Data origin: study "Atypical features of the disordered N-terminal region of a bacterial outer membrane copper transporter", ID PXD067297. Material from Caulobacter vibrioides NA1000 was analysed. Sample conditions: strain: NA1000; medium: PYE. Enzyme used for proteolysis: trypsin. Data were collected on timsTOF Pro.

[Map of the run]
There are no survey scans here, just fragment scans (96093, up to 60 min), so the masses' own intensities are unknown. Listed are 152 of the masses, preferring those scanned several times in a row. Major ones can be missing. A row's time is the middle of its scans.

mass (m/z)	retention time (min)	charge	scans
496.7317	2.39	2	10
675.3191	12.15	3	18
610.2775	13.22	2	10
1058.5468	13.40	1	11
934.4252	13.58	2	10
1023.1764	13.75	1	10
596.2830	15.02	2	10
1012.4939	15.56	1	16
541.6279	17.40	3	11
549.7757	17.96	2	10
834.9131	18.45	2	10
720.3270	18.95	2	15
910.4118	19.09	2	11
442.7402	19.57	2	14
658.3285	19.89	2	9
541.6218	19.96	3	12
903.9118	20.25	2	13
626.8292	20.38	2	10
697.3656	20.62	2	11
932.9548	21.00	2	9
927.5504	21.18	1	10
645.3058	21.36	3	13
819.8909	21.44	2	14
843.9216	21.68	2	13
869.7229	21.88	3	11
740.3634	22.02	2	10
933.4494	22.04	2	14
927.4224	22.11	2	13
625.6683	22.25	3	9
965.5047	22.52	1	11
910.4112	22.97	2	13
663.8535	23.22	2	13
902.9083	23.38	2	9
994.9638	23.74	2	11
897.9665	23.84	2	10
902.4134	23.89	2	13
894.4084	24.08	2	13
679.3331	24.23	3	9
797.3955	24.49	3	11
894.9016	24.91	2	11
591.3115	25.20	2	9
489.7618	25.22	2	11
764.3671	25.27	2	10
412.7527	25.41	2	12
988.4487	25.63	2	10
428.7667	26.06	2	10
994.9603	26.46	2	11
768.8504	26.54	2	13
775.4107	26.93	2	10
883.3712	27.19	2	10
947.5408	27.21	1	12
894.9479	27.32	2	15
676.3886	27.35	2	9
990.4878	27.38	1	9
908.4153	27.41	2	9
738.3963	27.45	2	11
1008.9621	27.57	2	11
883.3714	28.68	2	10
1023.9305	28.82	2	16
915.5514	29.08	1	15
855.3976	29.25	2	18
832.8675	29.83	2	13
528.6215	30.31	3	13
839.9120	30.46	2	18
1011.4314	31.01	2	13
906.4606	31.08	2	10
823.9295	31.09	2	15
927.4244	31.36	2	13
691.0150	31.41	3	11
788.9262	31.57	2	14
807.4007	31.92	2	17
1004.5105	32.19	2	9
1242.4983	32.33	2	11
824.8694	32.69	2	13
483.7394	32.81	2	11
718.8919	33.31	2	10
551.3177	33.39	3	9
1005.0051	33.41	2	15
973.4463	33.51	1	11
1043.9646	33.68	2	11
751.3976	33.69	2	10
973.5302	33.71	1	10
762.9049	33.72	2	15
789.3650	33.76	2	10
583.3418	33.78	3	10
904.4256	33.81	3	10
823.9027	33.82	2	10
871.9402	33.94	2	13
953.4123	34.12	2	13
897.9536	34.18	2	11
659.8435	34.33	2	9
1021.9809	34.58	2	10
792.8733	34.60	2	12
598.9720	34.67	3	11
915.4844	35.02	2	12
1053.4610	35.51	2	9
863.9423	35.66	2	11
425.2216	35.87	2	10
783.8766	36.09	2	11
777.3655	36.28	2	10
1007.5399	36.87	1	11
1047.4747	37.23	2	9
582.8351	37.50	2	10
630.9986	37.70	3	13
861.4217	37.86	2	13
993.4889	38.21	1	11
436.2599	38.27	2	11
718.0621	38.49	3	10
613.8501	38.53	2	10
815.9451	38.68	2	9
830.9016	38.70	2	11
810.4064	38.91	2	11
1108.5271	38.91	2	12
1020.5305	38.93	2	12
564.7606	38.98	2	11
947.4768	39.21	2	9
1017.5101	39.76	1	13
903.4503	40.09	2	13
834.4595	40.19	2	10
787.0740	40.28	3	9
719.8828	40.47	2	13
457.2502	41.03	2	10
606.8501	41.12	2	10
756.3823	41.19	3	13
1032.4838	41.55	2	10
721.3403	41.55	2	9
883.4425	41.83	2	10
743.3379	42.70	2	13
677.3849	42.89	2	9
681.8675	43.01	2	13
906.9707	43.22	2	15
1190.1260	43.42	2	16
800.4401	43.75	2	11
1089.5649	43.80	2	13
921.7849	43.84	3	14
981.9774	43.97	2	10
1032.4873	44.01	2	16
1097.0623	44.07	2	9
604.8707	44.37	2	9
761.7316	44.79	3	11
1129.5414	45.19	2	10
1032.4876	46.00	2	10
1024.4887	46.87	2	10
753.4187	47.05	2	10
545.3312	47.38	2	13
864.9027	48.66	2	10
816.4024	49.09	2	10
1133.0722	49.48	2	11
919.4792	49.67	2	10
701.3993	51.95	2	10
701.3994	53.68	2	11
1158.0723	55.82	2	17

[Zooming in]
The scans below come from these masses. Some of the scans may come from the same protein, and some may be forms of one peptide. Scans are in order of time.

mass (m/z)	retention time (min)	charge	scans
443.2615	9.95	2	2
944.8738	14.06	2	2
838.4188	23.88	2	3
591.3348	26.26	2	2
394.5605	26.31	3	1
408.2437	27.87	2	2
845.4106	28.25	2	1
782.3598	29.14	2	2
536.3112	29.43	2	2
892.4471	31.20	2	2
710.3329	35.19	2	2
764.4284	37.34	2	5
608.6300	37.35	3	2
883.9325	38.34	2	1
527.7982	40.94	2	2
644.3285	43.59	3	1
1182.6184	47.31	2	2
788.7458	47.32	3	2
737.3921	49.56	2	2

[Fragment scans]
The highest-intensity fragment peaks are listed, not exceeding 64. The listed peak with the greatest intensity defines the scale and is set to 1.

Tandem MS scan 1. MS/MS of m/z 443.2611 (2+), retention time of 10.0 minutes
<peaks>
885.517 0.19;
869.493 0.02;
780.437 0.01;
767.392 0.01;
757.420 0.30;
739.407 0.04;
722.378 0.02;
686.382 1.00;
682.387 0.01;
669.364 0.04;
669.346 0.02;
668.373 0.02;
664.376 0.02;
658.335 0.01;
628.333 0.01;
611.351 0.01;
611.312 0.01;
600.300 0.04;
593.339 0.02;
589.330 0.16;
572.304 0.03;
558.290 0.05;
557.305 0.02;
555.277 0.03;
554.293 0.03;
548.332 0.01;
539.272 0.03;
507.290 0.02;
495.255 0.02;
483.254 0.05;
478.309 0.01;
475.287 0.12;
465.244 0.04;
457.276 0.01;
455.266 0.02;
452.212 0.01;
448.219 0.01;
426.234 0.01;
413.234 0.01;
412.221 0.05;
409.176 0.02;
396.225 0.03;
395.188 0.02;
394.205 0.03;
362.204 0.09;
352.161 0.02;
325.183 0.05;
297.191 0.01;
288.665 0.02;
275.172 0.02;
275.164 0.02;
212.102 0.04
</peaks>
Leading candidate: KAPNLSAGK
Confidence: 0.99
Ions assigned: 212.102: internal-PN | 275.172: y3 | 297.191: b3 | 362.204: y4 | 394.205: b4-NH3 | 396.225: internal-APNL | 412.221: internal-PNLS | 457.276: y5-H2O | 475.287: y5 | 483.254: internal-PNLSA | 507.290: b5-NH3 | 572.304: y6-NH3 | 589.330: y6 | 593.339: b6-H2O | 611.351: b6 | 664.376: b7-H2O | 668.373: y7-H2O | 682.387: b7 | 686.382: y7 | 722.378: b8-NH3 | 739.407: b8 | 757.420: y8 | 885.517: parent

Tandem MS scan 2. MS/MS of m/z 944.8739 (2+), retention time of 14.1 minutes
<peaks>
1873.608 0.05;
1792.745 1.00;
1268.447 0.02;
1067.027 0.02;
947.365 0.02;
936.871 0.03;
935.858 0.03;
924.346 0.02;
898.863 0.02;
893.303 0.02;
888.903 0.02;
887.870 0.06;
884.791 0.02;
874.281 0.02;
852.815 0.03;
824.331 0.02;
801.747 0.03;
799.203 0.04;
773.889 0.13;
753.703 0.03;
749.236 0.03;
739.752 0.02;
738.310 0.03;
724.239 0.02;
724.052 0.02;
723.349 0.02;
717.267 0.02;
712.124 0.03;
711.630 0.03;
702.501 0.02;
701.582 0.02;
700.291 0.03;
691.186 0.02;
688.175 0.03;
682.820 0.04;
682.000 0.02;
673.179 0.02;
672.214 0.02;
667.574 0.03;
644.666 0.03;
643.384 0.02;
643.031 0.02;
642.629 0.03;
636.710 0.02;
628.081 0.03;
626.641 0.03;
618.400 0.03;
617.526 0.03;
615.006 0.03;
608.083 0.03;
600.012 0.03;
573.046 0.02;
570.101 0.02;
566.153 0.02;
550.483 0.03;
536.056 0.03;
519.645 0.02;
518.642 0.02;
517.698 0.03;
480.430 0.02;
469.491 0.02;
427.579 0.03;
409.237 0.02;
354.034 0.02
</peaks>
Leading candidate: no reliable match

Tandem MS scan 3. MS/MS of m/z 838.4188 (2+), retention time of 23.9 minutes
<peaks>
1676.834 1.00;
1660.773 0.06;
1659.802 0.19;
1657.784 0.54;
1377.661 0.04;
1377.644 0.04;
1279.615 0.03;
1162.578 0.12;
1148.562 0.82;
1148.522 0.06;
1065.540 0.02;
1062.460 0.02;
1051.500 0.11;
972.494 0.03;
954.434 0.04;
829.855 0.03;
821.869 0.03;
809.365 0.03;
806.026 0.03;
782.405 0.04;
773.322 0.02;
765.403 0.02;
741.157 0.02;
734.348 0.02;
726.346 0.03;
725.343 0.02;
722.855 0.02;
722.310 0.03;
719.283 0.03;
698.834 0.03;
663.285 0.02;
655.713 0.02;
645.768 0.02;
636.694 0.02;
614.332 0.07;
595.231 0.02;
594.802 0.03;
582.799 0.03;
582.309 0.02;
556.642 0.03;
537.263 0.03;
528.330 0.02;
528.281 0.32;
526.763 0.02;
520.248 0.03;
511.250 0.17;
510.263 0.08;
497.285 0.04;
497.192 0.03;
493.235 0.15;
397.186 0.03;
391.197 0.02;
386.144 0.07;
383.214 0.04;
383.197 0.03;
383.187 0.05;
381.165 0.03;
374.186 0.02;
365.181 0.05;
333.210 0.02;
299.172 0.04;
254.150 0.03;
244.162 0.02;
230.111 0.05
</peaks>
Leading candidate: QGITQPPGDTAYNVSK
Confidence: 0.90
Ions assigned: 299.172: b3 | 333.210: y3 | 383.197: b4-NH3 | 510.263: b5-H2O | 511.250: b5-NH3 | 528.281: b5 | 782.405: y7 | 954.434: y9 | 1051.500: y10 | 1148.562: y11 | 1377.661: y13

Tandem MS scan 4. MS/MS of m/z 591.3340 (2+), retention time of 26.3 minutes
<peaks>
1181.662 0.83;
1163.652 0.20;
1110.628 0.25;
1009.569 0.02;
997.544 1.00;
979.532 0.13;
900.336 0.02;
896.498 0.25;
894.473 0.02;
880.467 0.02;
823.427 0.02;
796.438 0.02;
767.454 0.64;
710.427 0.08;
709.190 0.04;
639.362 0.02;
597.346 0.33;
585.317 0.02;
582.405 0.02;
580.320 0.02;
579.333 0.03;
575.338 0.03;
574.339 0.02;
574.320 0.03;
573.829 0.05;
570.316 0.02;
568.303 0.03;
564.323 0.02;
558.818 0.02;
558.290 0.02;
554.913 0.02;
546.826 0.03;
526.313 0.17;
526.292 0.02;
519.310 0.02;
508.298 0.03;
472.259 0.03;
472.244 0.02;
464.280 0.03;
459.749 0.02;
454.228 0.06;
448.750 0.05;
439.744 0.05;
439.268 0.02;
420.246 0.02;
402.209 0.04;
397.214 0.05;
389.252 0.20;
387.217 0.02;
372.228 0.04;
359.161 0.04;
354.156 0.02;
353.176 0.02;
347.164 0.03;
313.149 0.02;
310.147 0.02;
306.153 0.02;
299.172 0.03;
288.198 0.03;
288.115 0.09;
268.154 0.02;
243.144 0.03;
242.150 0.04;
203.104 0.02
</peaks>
Leading candidate: ALTEGLAHTLR
Confidence: 0.99
Ions assigned: 242.150: internal-GLA | 288.198: y2 | 299.172: y5++ | 372.228: y3-NH3 | 389.252: y3 | 397.214: b8++ | 439.744: y8-H2O++ | 448.750: y8++ | 454.228: b5-H2O | 472.244: b5 | 508.298: y4-H2O | 526.313: y4 | 579.333: y5-H2O | 580.320: y5-NH3 | 585.317: b6 | 597.346: y5 | 710.427: y6 | 767.454: y7 | 894.473: b9 | 896.498: y8 | 979.532: y9-H2O | 997.544: y9 | 1110.628: y10 | 1181.662: parent

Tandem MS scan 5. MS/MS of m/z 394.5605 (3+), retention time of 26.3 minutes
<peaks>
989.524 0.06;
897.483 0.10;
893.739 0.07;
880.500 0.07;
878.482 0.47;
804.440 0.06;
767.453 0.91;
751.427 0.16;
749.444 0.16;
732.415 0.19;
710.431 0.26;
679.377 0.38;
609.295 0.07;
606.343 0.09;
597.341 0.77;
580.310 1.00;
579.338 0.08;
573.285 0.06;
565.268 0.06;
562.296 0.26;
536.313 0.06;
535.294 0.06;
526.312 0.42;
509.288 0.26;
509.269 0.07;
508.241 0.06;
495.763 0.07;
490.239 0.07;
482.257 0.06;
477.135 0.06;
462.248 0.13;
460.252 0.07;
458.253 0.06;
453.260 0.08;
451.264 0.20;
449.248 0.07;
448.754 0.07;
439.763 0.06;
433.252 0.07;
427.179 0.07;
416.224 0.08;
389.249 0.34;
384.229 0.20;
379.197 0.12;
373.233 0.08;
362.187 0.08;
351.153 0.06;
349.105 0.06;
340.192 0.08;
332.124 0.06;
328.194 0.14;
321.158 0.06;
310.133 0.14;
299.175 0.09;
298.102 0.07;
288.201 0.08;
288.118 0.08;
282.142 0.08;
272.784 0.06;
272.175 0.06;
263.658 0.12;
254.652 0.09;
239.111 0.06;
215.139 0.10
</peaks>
Same neutral mass as scan 4, in a different charge state and at about the same time. The peaks in common include that scan's y2, y3, y4, y5, y5++, y6, y7 and y8++.
Leading candidate: ALTEGLAHTLR
Confidence: 0.99
Ions assigned: 215.139: internal-LT | 239.111: internal-HT | 254.652: y4-H2O++ | 263.658: y4++ | 288.118: internal-TEG | 288.201: y2 | 299.175: y5++ | 384.229: y7++ | 389.249: y3 | 448.754: y8++ | 509.288: y4-NH3 | 526.312: y4 | 579.338: y5-H2O | 580.310: y5-NH3 | 597.341: y5 | 710.431: y6 | 749.444: y7-H2O | 767.453: y7 | 878.482: y8-H2O | 989.524: b10-H2O

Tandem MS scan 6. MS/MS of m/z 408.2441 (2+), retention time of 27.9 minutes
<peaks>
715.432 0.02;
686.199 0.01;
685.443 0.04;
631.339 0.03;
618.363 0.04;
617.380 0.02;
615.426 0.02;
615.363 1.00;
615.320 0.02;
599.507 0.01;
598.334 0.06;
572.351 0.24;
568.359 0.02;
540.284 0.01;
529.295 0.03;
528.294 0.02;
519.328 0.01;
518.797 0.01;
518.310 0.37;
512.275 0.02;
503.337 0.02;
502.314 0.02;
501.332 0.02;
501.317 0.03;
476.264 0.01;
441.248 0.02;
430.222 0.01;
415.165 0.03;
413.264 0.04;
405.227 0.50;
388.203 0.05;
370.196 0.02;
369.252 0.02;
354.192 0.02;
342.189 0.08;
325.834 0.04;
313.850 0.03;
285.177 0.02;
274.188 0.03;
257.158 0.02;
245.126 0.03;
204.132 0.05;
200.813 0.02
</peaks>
Leading candidate: TVPIMVR
Confidence: 0.98
Ions assigned: 257.158: y2-NH3 | 274.188: y2 | 388.203: y3-NH3 | 405.227: y3 | 518.310: y4 | 598.334: y5-NH3 | 615.363: y5

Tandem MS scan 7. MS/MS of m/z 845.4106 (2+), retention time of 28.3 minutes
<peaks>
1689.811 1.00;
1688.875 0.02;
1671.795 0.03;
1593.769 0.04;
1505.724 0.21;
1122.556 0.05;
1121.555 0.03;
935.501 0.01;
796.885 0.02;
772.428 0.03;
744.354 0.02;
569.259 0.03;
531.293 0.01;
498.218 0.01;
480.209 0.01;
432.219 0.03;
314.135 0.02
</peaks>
Leading candidate: PSPDTAGEYQIVAGER
Confidence: 0.99
Ions assigned: 314.135: internal-PDT | 432.219: y4 | 480.209: b5-H2O | 498.218: b5 | 531.293: y5 | 569.259: b6 | 744.354: y14-H2O++ | 772.428: y7 | 796.885: y15++ | 935.501: y8 | 1121.555: y10 | 1122.556: y10 isotope | 1505.724: y14 | 1689.811: parent

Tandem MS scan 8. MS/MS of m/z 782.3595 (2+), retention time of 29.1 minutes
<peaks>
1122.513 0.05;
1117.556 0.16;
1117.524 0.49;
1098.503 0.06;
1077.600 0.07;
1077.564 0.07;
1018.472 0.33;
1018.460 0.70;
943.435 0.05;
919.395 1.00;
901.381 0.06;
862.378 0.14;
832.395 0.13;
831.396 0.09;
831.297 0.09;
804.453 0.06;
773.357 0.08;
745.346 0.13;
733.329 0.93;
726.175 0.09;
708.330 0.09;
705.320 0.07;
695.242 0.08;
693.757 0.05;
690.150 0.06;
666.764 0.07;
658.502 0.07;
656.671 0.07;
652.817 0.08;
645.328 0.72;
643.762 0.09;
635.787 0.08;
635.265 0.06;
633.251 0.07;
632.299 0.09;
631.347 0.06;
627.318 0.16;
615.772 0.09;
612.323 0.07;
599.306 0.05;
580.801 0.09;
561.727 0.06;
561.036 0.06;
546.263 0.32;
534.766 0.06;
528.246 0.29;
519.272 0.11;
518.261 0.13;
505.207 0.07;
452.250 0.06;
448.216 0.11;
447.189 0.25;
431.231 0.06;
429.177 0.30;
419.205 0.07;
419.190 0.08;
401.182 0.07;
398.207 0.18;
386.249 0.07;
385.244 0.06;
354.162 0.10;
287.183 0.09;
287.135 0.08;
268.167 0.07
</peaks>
Leading candidate: MESVVVGEPGMSEGR
Confidence: 0.90
Ions assigned: 385.244: internal-SVVV | 429.177: b4-H2O | 447.189: b4 | 448.216: y4 | 518.261: a5 | 528.246: b5-H2O | 546.263: b5 | 627.318: b6-H2O | 645.328: b6 | 708.330: y14-NH3++ | 733.329: y7 | 773.357: parent-H2O++ | 831.396: b8 | 862.378: y8 | 901.381: y9-H2O | 919.395: y9 | 1018.460: y10 | 1098.503: b11-H2O | 1117.524: y11

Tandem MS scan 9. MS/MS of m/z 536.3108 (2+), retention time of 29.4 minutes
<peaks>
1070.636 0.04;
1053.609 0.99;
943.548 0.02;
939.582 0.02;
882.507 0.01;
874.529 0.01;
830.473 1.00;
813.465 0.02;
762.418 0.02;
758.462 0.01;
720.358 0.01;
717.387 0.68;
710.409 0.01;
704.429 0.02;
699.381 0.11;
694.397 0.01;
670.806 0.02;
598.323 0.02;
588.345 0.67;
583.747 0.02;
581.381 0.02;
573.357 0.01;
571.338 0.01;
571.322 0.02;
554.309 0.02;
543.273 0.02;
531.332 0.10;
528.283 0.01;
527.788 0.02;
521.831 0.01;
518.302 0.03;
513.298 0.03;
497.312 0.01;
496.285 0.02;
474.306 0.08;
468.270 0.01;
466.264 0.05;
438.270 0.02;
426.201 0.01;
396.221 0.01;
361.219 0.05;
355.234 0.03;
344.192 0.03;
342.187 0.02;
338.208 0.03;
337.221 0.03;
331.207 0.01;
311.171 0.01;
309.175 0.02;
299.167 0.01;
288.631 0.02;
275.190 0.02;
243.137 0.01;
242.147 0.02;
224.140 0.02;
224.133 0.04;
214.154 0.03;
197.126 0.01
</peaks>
Leading candidate: QIIEGGLSVR
Confidence: 0.99
Ions assigned: 214.154: a2 | 224.140: b2-H2O | 242.147: b2 | 337.221: b3-H2O | 338.208: b3-NH3 | 344.192: y3-NH3 | 355.234: b3 | 361.219: y3 | 466.264: b4-H2O | 474.306: y4 | 527.788: parent-NH3++ | 531.332: y5 | 571.322: y6-NH3 | 588.345: y6 | 598.323: b6 | 699.381: y7-H2O | 717.387: y7 | 830.473: y8 | 943.548: y9

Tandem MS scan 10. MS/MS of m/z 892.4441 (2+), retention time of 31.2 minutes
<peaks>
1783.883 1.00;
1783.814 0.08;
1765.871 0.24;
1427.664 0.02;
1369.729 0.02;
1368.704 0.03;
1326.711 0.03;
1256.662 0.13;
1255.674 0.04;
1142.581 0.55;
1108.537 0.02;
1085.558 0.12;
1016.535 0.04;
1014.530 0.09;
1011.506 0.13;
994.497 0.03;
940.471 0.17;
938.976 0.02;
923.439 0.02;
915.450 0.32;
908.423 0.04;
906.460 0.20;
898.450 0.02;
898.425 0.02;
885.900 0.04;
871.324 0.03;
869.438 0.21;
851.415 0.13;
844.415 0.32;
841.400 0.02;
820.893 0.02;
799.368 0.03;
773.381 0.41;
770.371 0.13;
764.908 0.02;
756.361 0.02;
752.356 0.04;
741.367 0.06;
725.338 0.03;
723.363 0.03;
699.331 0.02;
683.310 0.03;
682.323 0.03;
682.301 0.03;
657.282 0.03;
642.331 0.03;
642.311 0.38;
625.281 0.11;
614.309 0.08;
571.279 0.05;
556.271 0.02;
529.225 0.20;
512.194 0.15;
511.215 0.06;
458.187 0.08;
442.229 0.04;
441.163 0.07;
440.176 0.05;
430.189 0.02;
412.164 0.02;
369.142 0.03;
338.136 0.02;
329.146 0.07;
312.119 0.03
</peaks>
Leading candidate: QEAEAIGAVAAPTDVADR
Confidence: 0.99
Ions assigned: 312.119: b3-NH3 | 329.146: b3 | 440.176: b4-H2O | 441.163: b4-NH3 | 458.187: b4 | 511.215: b5-H2O | 512.194: b5-NH3 | 529.225: b5 | 625.281: b6-NH3 | 642.311: b6 | 682.301: b7-NH3 | 699.331: b7 | 752.356: b8-H2O | 756.361: y7-NH3 | 770.371: b8 | 773.381: y7 | 844.415: y8 | 851.415: b9-H2O | 869.438: b9 | 898.425: y9-NH3 | 915.450: y9 | 923.439: b10-NH3 | 940.471: b10 | 994.497: b11-NH3 | 1011.506: b11 | 1014.530: y10 | 1085.558: y11 | 1142.581: y12 | 1255.674: y13 | 1326.711: y14 | 1783.883: parent

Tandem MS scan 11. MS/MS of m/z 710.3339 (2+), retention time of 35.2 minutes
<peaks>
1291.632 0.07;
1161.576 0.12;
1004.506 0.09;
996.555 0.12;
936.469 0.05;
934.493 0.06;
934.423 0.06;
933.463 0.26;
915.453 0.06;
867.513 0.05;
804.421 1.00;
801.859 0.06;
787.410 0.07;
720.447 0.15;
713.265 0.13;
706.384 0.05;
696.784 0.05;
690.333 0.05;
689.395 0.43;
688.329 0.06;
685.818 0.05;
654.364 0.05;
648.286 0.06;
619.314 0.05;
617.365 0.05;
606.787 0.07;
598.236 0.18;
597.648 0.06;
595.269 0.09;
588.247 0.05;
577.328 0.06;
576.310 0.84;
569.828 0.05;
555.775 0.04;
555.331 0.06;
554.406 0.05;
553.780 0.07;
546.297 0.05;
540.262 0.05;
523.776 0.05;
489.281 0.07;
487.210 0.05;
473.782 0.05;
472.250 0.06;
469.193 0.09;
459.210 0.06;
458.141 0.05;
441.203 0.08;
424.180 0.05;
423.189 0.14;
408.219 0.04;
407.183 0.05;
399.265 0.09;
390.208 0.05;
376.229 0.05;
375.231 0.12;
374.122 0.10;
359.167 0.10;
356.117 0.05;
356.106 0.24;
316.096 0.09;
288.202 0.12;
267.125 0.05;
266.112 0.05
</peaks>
Leading candidate: EEDLEDLSNSIR
Confidence: 0.99
Ions assigned: 288.202: y2 | 356.106: b3-H2O | 374.122: b3 | 375.231: y3 | 459.210: a4 | 469.193: b4-H2O | 472.250: y4-NH3 | 487.210: b4 | 489.281: y4 | 523.776: y9++ | 576.310: y5 | 598.236: b5-H2O | 689.395: y6 | 713.265: b6-H2O | 804.421: y7 | 915.453: y8-H2O | 933.463: y8 | 1161.576: y10

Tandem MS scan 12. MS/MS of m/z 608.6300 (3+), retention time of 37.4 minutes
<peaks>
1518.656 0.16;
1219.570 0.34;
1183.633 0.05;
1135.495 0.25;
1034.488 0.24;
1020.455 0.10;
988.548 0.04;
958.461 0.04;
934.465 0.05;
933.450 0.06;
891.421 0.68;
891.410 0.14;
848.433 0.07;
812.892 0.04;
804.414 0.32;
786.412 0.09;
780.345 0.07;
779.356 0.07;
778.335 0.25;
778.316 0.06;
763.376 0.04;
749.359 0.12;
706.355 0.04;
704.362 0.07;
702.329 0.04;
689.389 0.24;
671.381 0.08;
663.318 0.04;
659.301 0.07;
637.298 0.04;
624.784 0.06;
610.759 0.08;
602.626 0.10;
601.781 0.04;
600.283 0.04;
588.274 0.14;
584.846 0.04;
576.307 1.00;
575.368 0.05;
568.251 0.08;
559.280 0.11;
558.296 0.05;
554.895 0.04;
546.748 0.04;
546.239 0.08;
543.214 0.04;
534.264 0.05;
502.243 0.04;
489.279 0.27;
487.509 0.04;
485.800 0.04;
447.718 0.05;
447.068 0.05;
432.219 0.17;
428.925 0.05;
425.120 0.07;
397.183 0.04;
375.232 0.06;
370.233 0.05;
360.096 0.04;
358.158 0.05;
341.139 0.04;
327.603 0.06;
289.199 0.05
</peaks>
Compared with scan 11, this peptide measures about 404.21 Da heavier. Recurring here: scan 11's y3, y4, y5, y6, y7 and y8. Moved by the same mass: scan 11's b3 to 778.335 (b6 here), b4 to 891.421 (b7 here).
Leading candidate: TFREEDLEDLSNSIR
Confidence: 0.99
Ions assigned: 358.158: internal-EDL | 375.232: y3 | 489.279: y4 | 534.264: b4 | 558.296: y5-H2O | 559.280: y5-NH3 | 568.251: b9++ | 576.307: y5 | 602.626: parent-H2O+++ | 624.784: b10++ | 637.298: y11-NH3++ | 659.301: b11-H2O++ | 663.318: b5 | 671.381: y6-H2O | 689.389: y6 | 778.335: b6 | 786.412: y7-H2O | 804.414: y7 | 891.421: b7 | 933.450: y8 | 1020.455: b8 | 1135.495: b9 | 1518.656: b13-H2O

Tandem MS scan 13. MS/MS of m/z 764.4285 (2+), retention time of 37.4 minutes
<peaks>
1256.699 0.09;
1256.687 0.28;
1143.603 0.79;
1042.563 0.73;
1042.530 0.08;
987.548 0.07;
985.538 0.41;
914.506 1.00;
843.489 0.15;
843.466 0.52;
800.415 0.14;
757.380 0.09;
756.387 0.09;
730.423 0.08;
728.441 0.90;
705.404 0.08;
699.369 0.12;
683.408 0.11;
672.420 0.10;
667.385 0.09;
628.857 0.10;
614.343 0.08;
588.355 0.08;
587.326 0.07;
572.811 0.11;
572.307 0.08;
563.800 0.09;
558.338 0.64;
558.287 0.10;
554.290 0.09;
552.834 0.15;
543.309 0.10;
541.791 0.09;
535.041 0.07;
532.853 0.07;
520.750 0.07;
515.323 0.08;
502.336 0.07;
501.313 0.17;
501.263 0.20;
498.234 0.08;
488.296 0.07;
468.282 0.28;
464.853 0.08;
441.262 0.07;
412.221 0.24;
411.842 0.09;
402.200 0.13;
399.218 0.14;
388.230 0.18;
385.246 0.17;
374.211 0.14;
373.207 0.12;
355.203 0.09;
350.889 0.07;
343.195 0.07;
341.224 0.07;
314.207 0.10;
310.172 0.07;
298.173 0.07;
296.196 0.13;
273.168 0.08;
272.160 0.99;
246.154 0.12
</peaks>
Leading candidate: TAVITGAADGIGLAAAR
Confidence: 0.99
Ions assigned: 246.154: y2 | 272.160: b3 | 296.196: internal-VIT-H2O | 314.207: internal-VIT | 343.195: internal-ITGA | 385.246: b4 | 388.230: y4 | 468.282: b5-H2O | 501.313: y5 | 543.309: b6 | 558.338: y6 | 563.800: y13-NH3++ | 572.307: y13++ | 572.811: y13++ isotope | 614.343: b7 | 628.857: y14++ | 667.385: b8-H2O | 705.404: y16-NH3++ | 728.441: y8 | 800.415: b9 | 843.466: y9 | 914.506: y10 | 985.538: y11 | 1042.563: y12 | 1143.603: y13 | 1256.699: y14

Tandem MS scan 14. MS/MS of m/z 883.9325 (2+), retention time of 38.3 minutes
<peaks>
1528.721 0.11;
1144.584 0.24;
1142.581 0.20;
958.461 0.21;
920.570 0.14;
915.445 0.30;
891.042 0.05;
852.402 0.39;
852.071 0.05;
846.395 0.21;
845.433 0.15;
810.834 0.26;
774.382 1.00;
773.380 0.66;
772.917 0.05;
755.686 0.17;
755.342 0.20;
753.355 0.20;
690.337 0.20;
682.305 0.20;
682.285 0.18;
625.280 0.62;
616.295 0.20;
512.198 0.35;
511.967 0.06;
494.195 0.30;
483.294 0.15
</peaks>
Relative to scan 10, the neutral mass is about 17.02 Da lighter. Shared peaks include that scan's y7, y9 and y12. Shifted by that mass: that scan's b5 to 512.198, b6 to 625.280, b7 to 682.305, b8 to 753.355, b9 to 852.402.
Leading candidate: [Gln->pyro-Glu]-QEAEAIGAVAAPTDVADR
Confidence: 0.90
Ions assigned: 494.195: b5-H2O | 512.198: b5 | 625.280: b6 | 682.305: b7 | 753.355: b8 | 773.380: y7 | 852.402: b9 | 915.445: y9 | 1142.581: y12

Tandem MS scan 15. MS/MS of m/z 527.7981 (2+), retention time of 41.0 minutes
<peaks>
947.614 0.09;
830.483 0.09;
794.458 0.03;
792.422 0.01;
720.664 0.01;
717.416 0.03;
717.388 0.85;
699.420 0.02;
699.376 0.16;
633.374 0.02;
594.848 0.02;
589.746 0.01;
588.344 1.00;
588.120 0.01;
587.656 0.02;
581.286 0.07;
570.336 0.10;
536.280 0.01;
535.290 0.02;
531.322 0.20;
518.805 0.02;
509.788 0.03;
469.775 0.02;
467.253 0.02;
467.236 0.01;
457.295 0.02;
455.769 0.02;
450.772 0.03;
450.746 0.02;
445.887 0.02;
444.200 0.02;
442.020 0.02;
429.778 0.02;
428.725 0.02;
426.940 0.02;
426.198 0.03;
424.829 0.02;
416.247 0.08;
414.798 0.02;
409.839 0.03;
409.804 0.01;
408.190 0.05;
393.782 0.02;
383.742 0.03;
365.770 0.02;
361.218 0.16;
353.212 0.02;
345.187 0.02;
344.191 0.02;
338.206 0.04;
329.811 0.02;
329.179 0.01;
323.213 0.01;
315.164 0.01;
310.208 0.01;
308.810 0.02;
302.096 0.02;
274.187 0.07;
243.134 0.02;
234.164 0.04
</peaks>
Compared with scan 9, this peptide measures about 17.03 Da lighter. The peaks in common include that scan's y3, y5, y6 and y7. Shifted by that mass: scan 9's b3 to 338.206, b6 to 581.286.
Leading candidate: [Gln->pyro-Glu]-QIIEGGLSVR
Confidence: 0.99
Ions assigned: 243.134: internal-IE | 274.187: y2 | 310.208: a3 | 315.164: internal-GGLS | 338.206: b3 | 344.191: y3-NH3 | 361.218: y3 | 467.253: b4 | 531.322: y5 | 570.336: y6-H2O | 581.286: b6 | 588.344: y6 | 699.376: y7-H2O | 717.388: y7

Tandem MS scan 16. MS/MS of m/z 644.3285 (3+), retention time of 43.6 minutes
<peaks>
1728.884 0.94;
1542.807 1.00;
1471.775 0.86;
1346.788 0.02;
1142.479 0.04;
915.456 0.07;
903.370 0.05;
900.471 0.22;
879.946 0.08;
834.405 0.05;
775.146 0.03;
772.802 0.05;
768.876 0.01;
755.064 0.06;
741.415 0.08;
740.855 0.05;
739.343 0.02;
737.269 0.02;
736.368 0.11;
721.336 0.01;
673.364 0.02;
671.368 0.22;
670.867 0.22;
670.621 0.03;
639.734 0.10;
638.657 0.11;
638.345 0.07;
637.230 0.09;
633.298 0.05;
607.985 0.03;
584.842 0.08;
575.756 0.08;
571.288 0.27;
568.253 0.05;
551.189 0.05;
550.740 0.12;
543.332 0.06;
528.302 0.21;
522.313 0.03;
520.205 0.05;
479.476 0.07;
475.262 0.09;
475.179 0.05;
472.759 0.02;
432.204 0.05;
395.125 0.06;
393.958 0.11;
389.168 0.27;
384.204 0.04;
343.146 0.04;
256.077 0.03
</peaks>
Leading candidate: MAWAMGDIIENRPALSR
Confidence: 0.99
Ions assigned: 389.168: b3 | 528.302: y9++ | 543.332: y5 | 584.842: y10++ | 638.657: parent-NH3+++ | 670.867: y12++ | 671.368: y12++ isotope | 900.471: y16++ | 1471.775: y13 | 1542.807: y14 | 1728.884: y15

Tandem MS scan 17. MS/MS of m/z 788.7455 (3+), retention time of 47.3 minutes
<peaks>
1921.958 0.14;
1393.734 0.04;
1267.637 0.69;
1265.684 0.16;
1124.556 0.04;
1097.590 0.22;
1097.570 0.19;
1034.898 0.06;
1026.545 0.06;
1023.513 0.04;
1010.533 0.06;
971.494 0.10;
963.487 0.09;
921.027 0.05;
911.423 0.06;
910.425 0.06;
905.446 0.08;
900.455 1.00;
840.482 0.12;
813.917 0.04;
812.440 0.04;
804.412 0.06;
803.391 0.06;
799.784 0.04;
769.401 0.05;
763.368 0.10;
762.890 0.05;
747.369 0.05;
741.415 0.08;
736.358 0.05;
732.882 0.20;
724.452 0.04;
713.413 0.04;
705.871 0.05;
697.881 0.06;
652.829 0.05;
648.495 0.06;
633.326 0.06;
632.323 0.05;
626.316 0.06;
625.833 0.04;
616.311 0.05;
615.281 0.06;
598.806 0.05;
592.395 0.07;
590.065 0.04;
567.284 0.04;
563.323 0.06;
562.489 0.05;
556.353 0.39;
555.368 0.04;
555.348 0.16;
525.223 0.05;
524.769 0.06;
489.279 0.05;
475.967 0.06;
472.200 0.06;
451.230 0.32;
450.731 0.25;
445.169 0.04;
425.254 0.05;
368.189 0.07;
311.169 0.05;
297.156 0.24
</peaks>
Leading candidate: GLSALLGEVDAAPAQAPGEQLGGSR
Confidence: 0.90
Ions assigned: 297.156: internal-PAQ | 311.169: b4-H2O | 450.731: y9++ | 489.279: y5 | 555.348: b6 | 741.415: b8 | 803.391: y8 | 840.482: b9 | 900.455: y9 | 905.446: y19++ | 971.494: y10 | 1026.545: b11 | 1097.570: y23++ | 1097.590: b12 | 1265.684: b14 | 1267.637: y13 | 1393.734: b15

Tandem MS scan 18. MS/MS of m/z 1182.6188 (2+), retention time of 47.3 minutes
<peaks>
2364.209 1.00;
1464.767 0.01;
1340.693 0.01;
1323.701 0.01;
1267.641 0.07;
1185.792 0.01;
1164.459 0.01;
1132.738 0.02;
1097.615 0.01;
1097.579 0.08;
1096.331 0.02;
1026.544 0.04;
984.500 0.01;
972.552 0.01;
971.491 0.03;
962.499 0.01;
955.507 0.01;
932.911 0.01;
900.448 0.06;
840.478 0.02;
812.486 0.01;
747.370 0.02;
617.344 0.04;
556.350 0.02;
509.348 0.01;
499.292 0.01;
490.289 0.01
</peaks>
Same neutral mass as scan 17, in a different charge state and at about the same time. Shared peaks include scan 17's b9, b11, b12, y9, y10 and y13.
Leading candidate: GLSALLGEVDAAPAQAPGEQLGGSR
Confidence: 0.90
Ions assigned: 617.344: y6 | 812.486: a9 | 840.478: b9 | 900.448: y9 | 955.507: b10 | 971.491: y10 | 1026.544: b11 | 1097.579: b12 | 1267.641: y13 | 1464.767: b16 | 2364.209: parent

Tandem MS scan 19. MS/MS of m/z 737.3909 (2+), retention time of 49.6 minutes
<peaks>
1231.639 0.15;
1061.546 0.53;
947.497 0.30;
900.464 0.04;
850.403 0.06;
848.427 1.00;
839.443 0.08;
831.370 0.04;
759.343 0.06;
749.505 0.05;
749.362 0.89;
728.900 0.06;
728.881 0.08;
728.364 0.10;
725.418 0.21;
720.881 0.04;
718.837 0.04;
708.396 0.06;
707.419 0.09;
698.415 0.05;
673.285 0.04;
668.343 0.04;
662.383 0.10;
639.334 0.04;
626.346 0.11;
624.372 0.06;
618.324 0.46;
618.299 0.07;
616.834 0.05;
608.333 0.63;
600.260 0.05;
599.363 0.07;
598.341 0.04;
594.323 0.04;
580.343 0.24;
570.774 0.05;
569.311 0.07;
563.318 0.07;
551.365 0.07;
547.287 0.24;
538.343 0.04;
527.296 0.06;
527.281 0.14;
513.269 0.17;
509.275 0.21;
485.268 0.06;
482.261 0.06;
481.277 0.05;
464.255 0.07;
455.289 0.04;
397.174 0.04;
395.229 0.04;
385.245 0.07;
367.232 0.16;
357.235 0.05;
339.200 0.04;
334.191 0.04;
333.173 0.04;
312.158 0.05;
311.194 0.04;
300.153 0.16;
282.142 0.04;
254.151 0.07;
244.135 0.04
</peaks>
Leading candidate: ELGLNVVMADVTGR
Confidence: 0.99
Ions assigned: 282.142: b3-H2O | 300.153: b3 | 395.229: b4-H2O | 509.275: b5-H2O | 527.281: b5 | 547.287: y5 | 608.333: b6-H2O | 618.324: y6 | 626.346: b6 | 707.419: b7-H2O | 708.396: b7-NH3 | 725.418: b7 | 728.881: parent-NH3++ | 749.362: y7 | 839.443: b8-NH3 | 848.427: y8 | 947.497: y9 | 1061.546: y10 | 1231.639: y12

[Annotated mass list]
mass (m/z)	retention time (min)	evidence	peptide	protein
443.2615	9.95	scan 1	KAPNLSAGK	parB
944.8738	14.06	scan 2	unlabelled	-
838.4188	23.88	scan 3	QGITQPPGDTAYNVSK	Short chain dehydrogenase (A0A0H3CG21)
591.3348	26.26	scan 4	ALTEGLAHTLR	Short chain dehydrogenase (A0A0H3CG21)
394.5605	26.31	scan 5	ALTEGLAHTLR	Short chain dehydrogenase (A0A0H3CG21)
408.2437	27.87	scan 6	TVPIMVR	parB
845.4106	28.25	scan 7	PSPDTAGEYQIVAGER	parB
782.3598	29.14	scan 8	MESVVVGEPGMSEGR	parB
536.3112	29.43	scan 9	QIIEGGLSVR	parB
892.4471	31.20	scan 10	QEAEAIGAVAAPTDVADR	Short chain dehydrogenase (A0A0H3CG21)
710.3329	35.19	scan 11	EEDLEDLSNSIR	parB
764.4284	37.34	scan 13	TAVITGAADGIGLAAAR	Short chain dehydrogenase (A0A0H3CG21)
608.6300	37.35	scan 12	TFREEDLEDLSNSIR	parB
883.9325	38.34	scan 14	[Gln->pyro-Glu]-QEAEAIGAVAAPTDVADR	Short chain dehydrogenase (A0A0H3CG21)
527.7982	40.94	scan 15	[Gln->pyro-Glu]-QIIEGGLSVR	parB
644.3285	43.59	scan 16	MAWAMGDIIENRPALSR	Short chain dehydrogenase (A0A0H3CG21)
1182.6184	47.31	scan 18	GLSALLGEVDAAPAQAPGEQLGGSR	parB
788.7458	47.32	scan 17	GLSALLGEVDAAPAQAPGEQLGGSR	parB
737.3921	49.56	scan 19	ELGLNVVMADVTGR	Short chain dehydrogenase (A0A0H3CG21)

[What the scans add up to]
- Scans 1, 6, 7, 8, 9, 11, 12, 15, 17 and 18: 8 peptides of Chromosome-partitioning protein ParB (parB, B8GW30). These scans cover residues 1-15, 21-45, 62-76, 88-103, 115-121, 218-227 and 235-243 of its 304 residues.
- Scans 3, 4, 5, 10, 13, 14, 16 and 19: 6 peptides of Short chain dehydrogenase (CCNA_03799, A0A0H3CG21). These scans cover residues 40-56, 60-73, 77-94, 171-186, 191-201 and 271-287 of its 307 residues.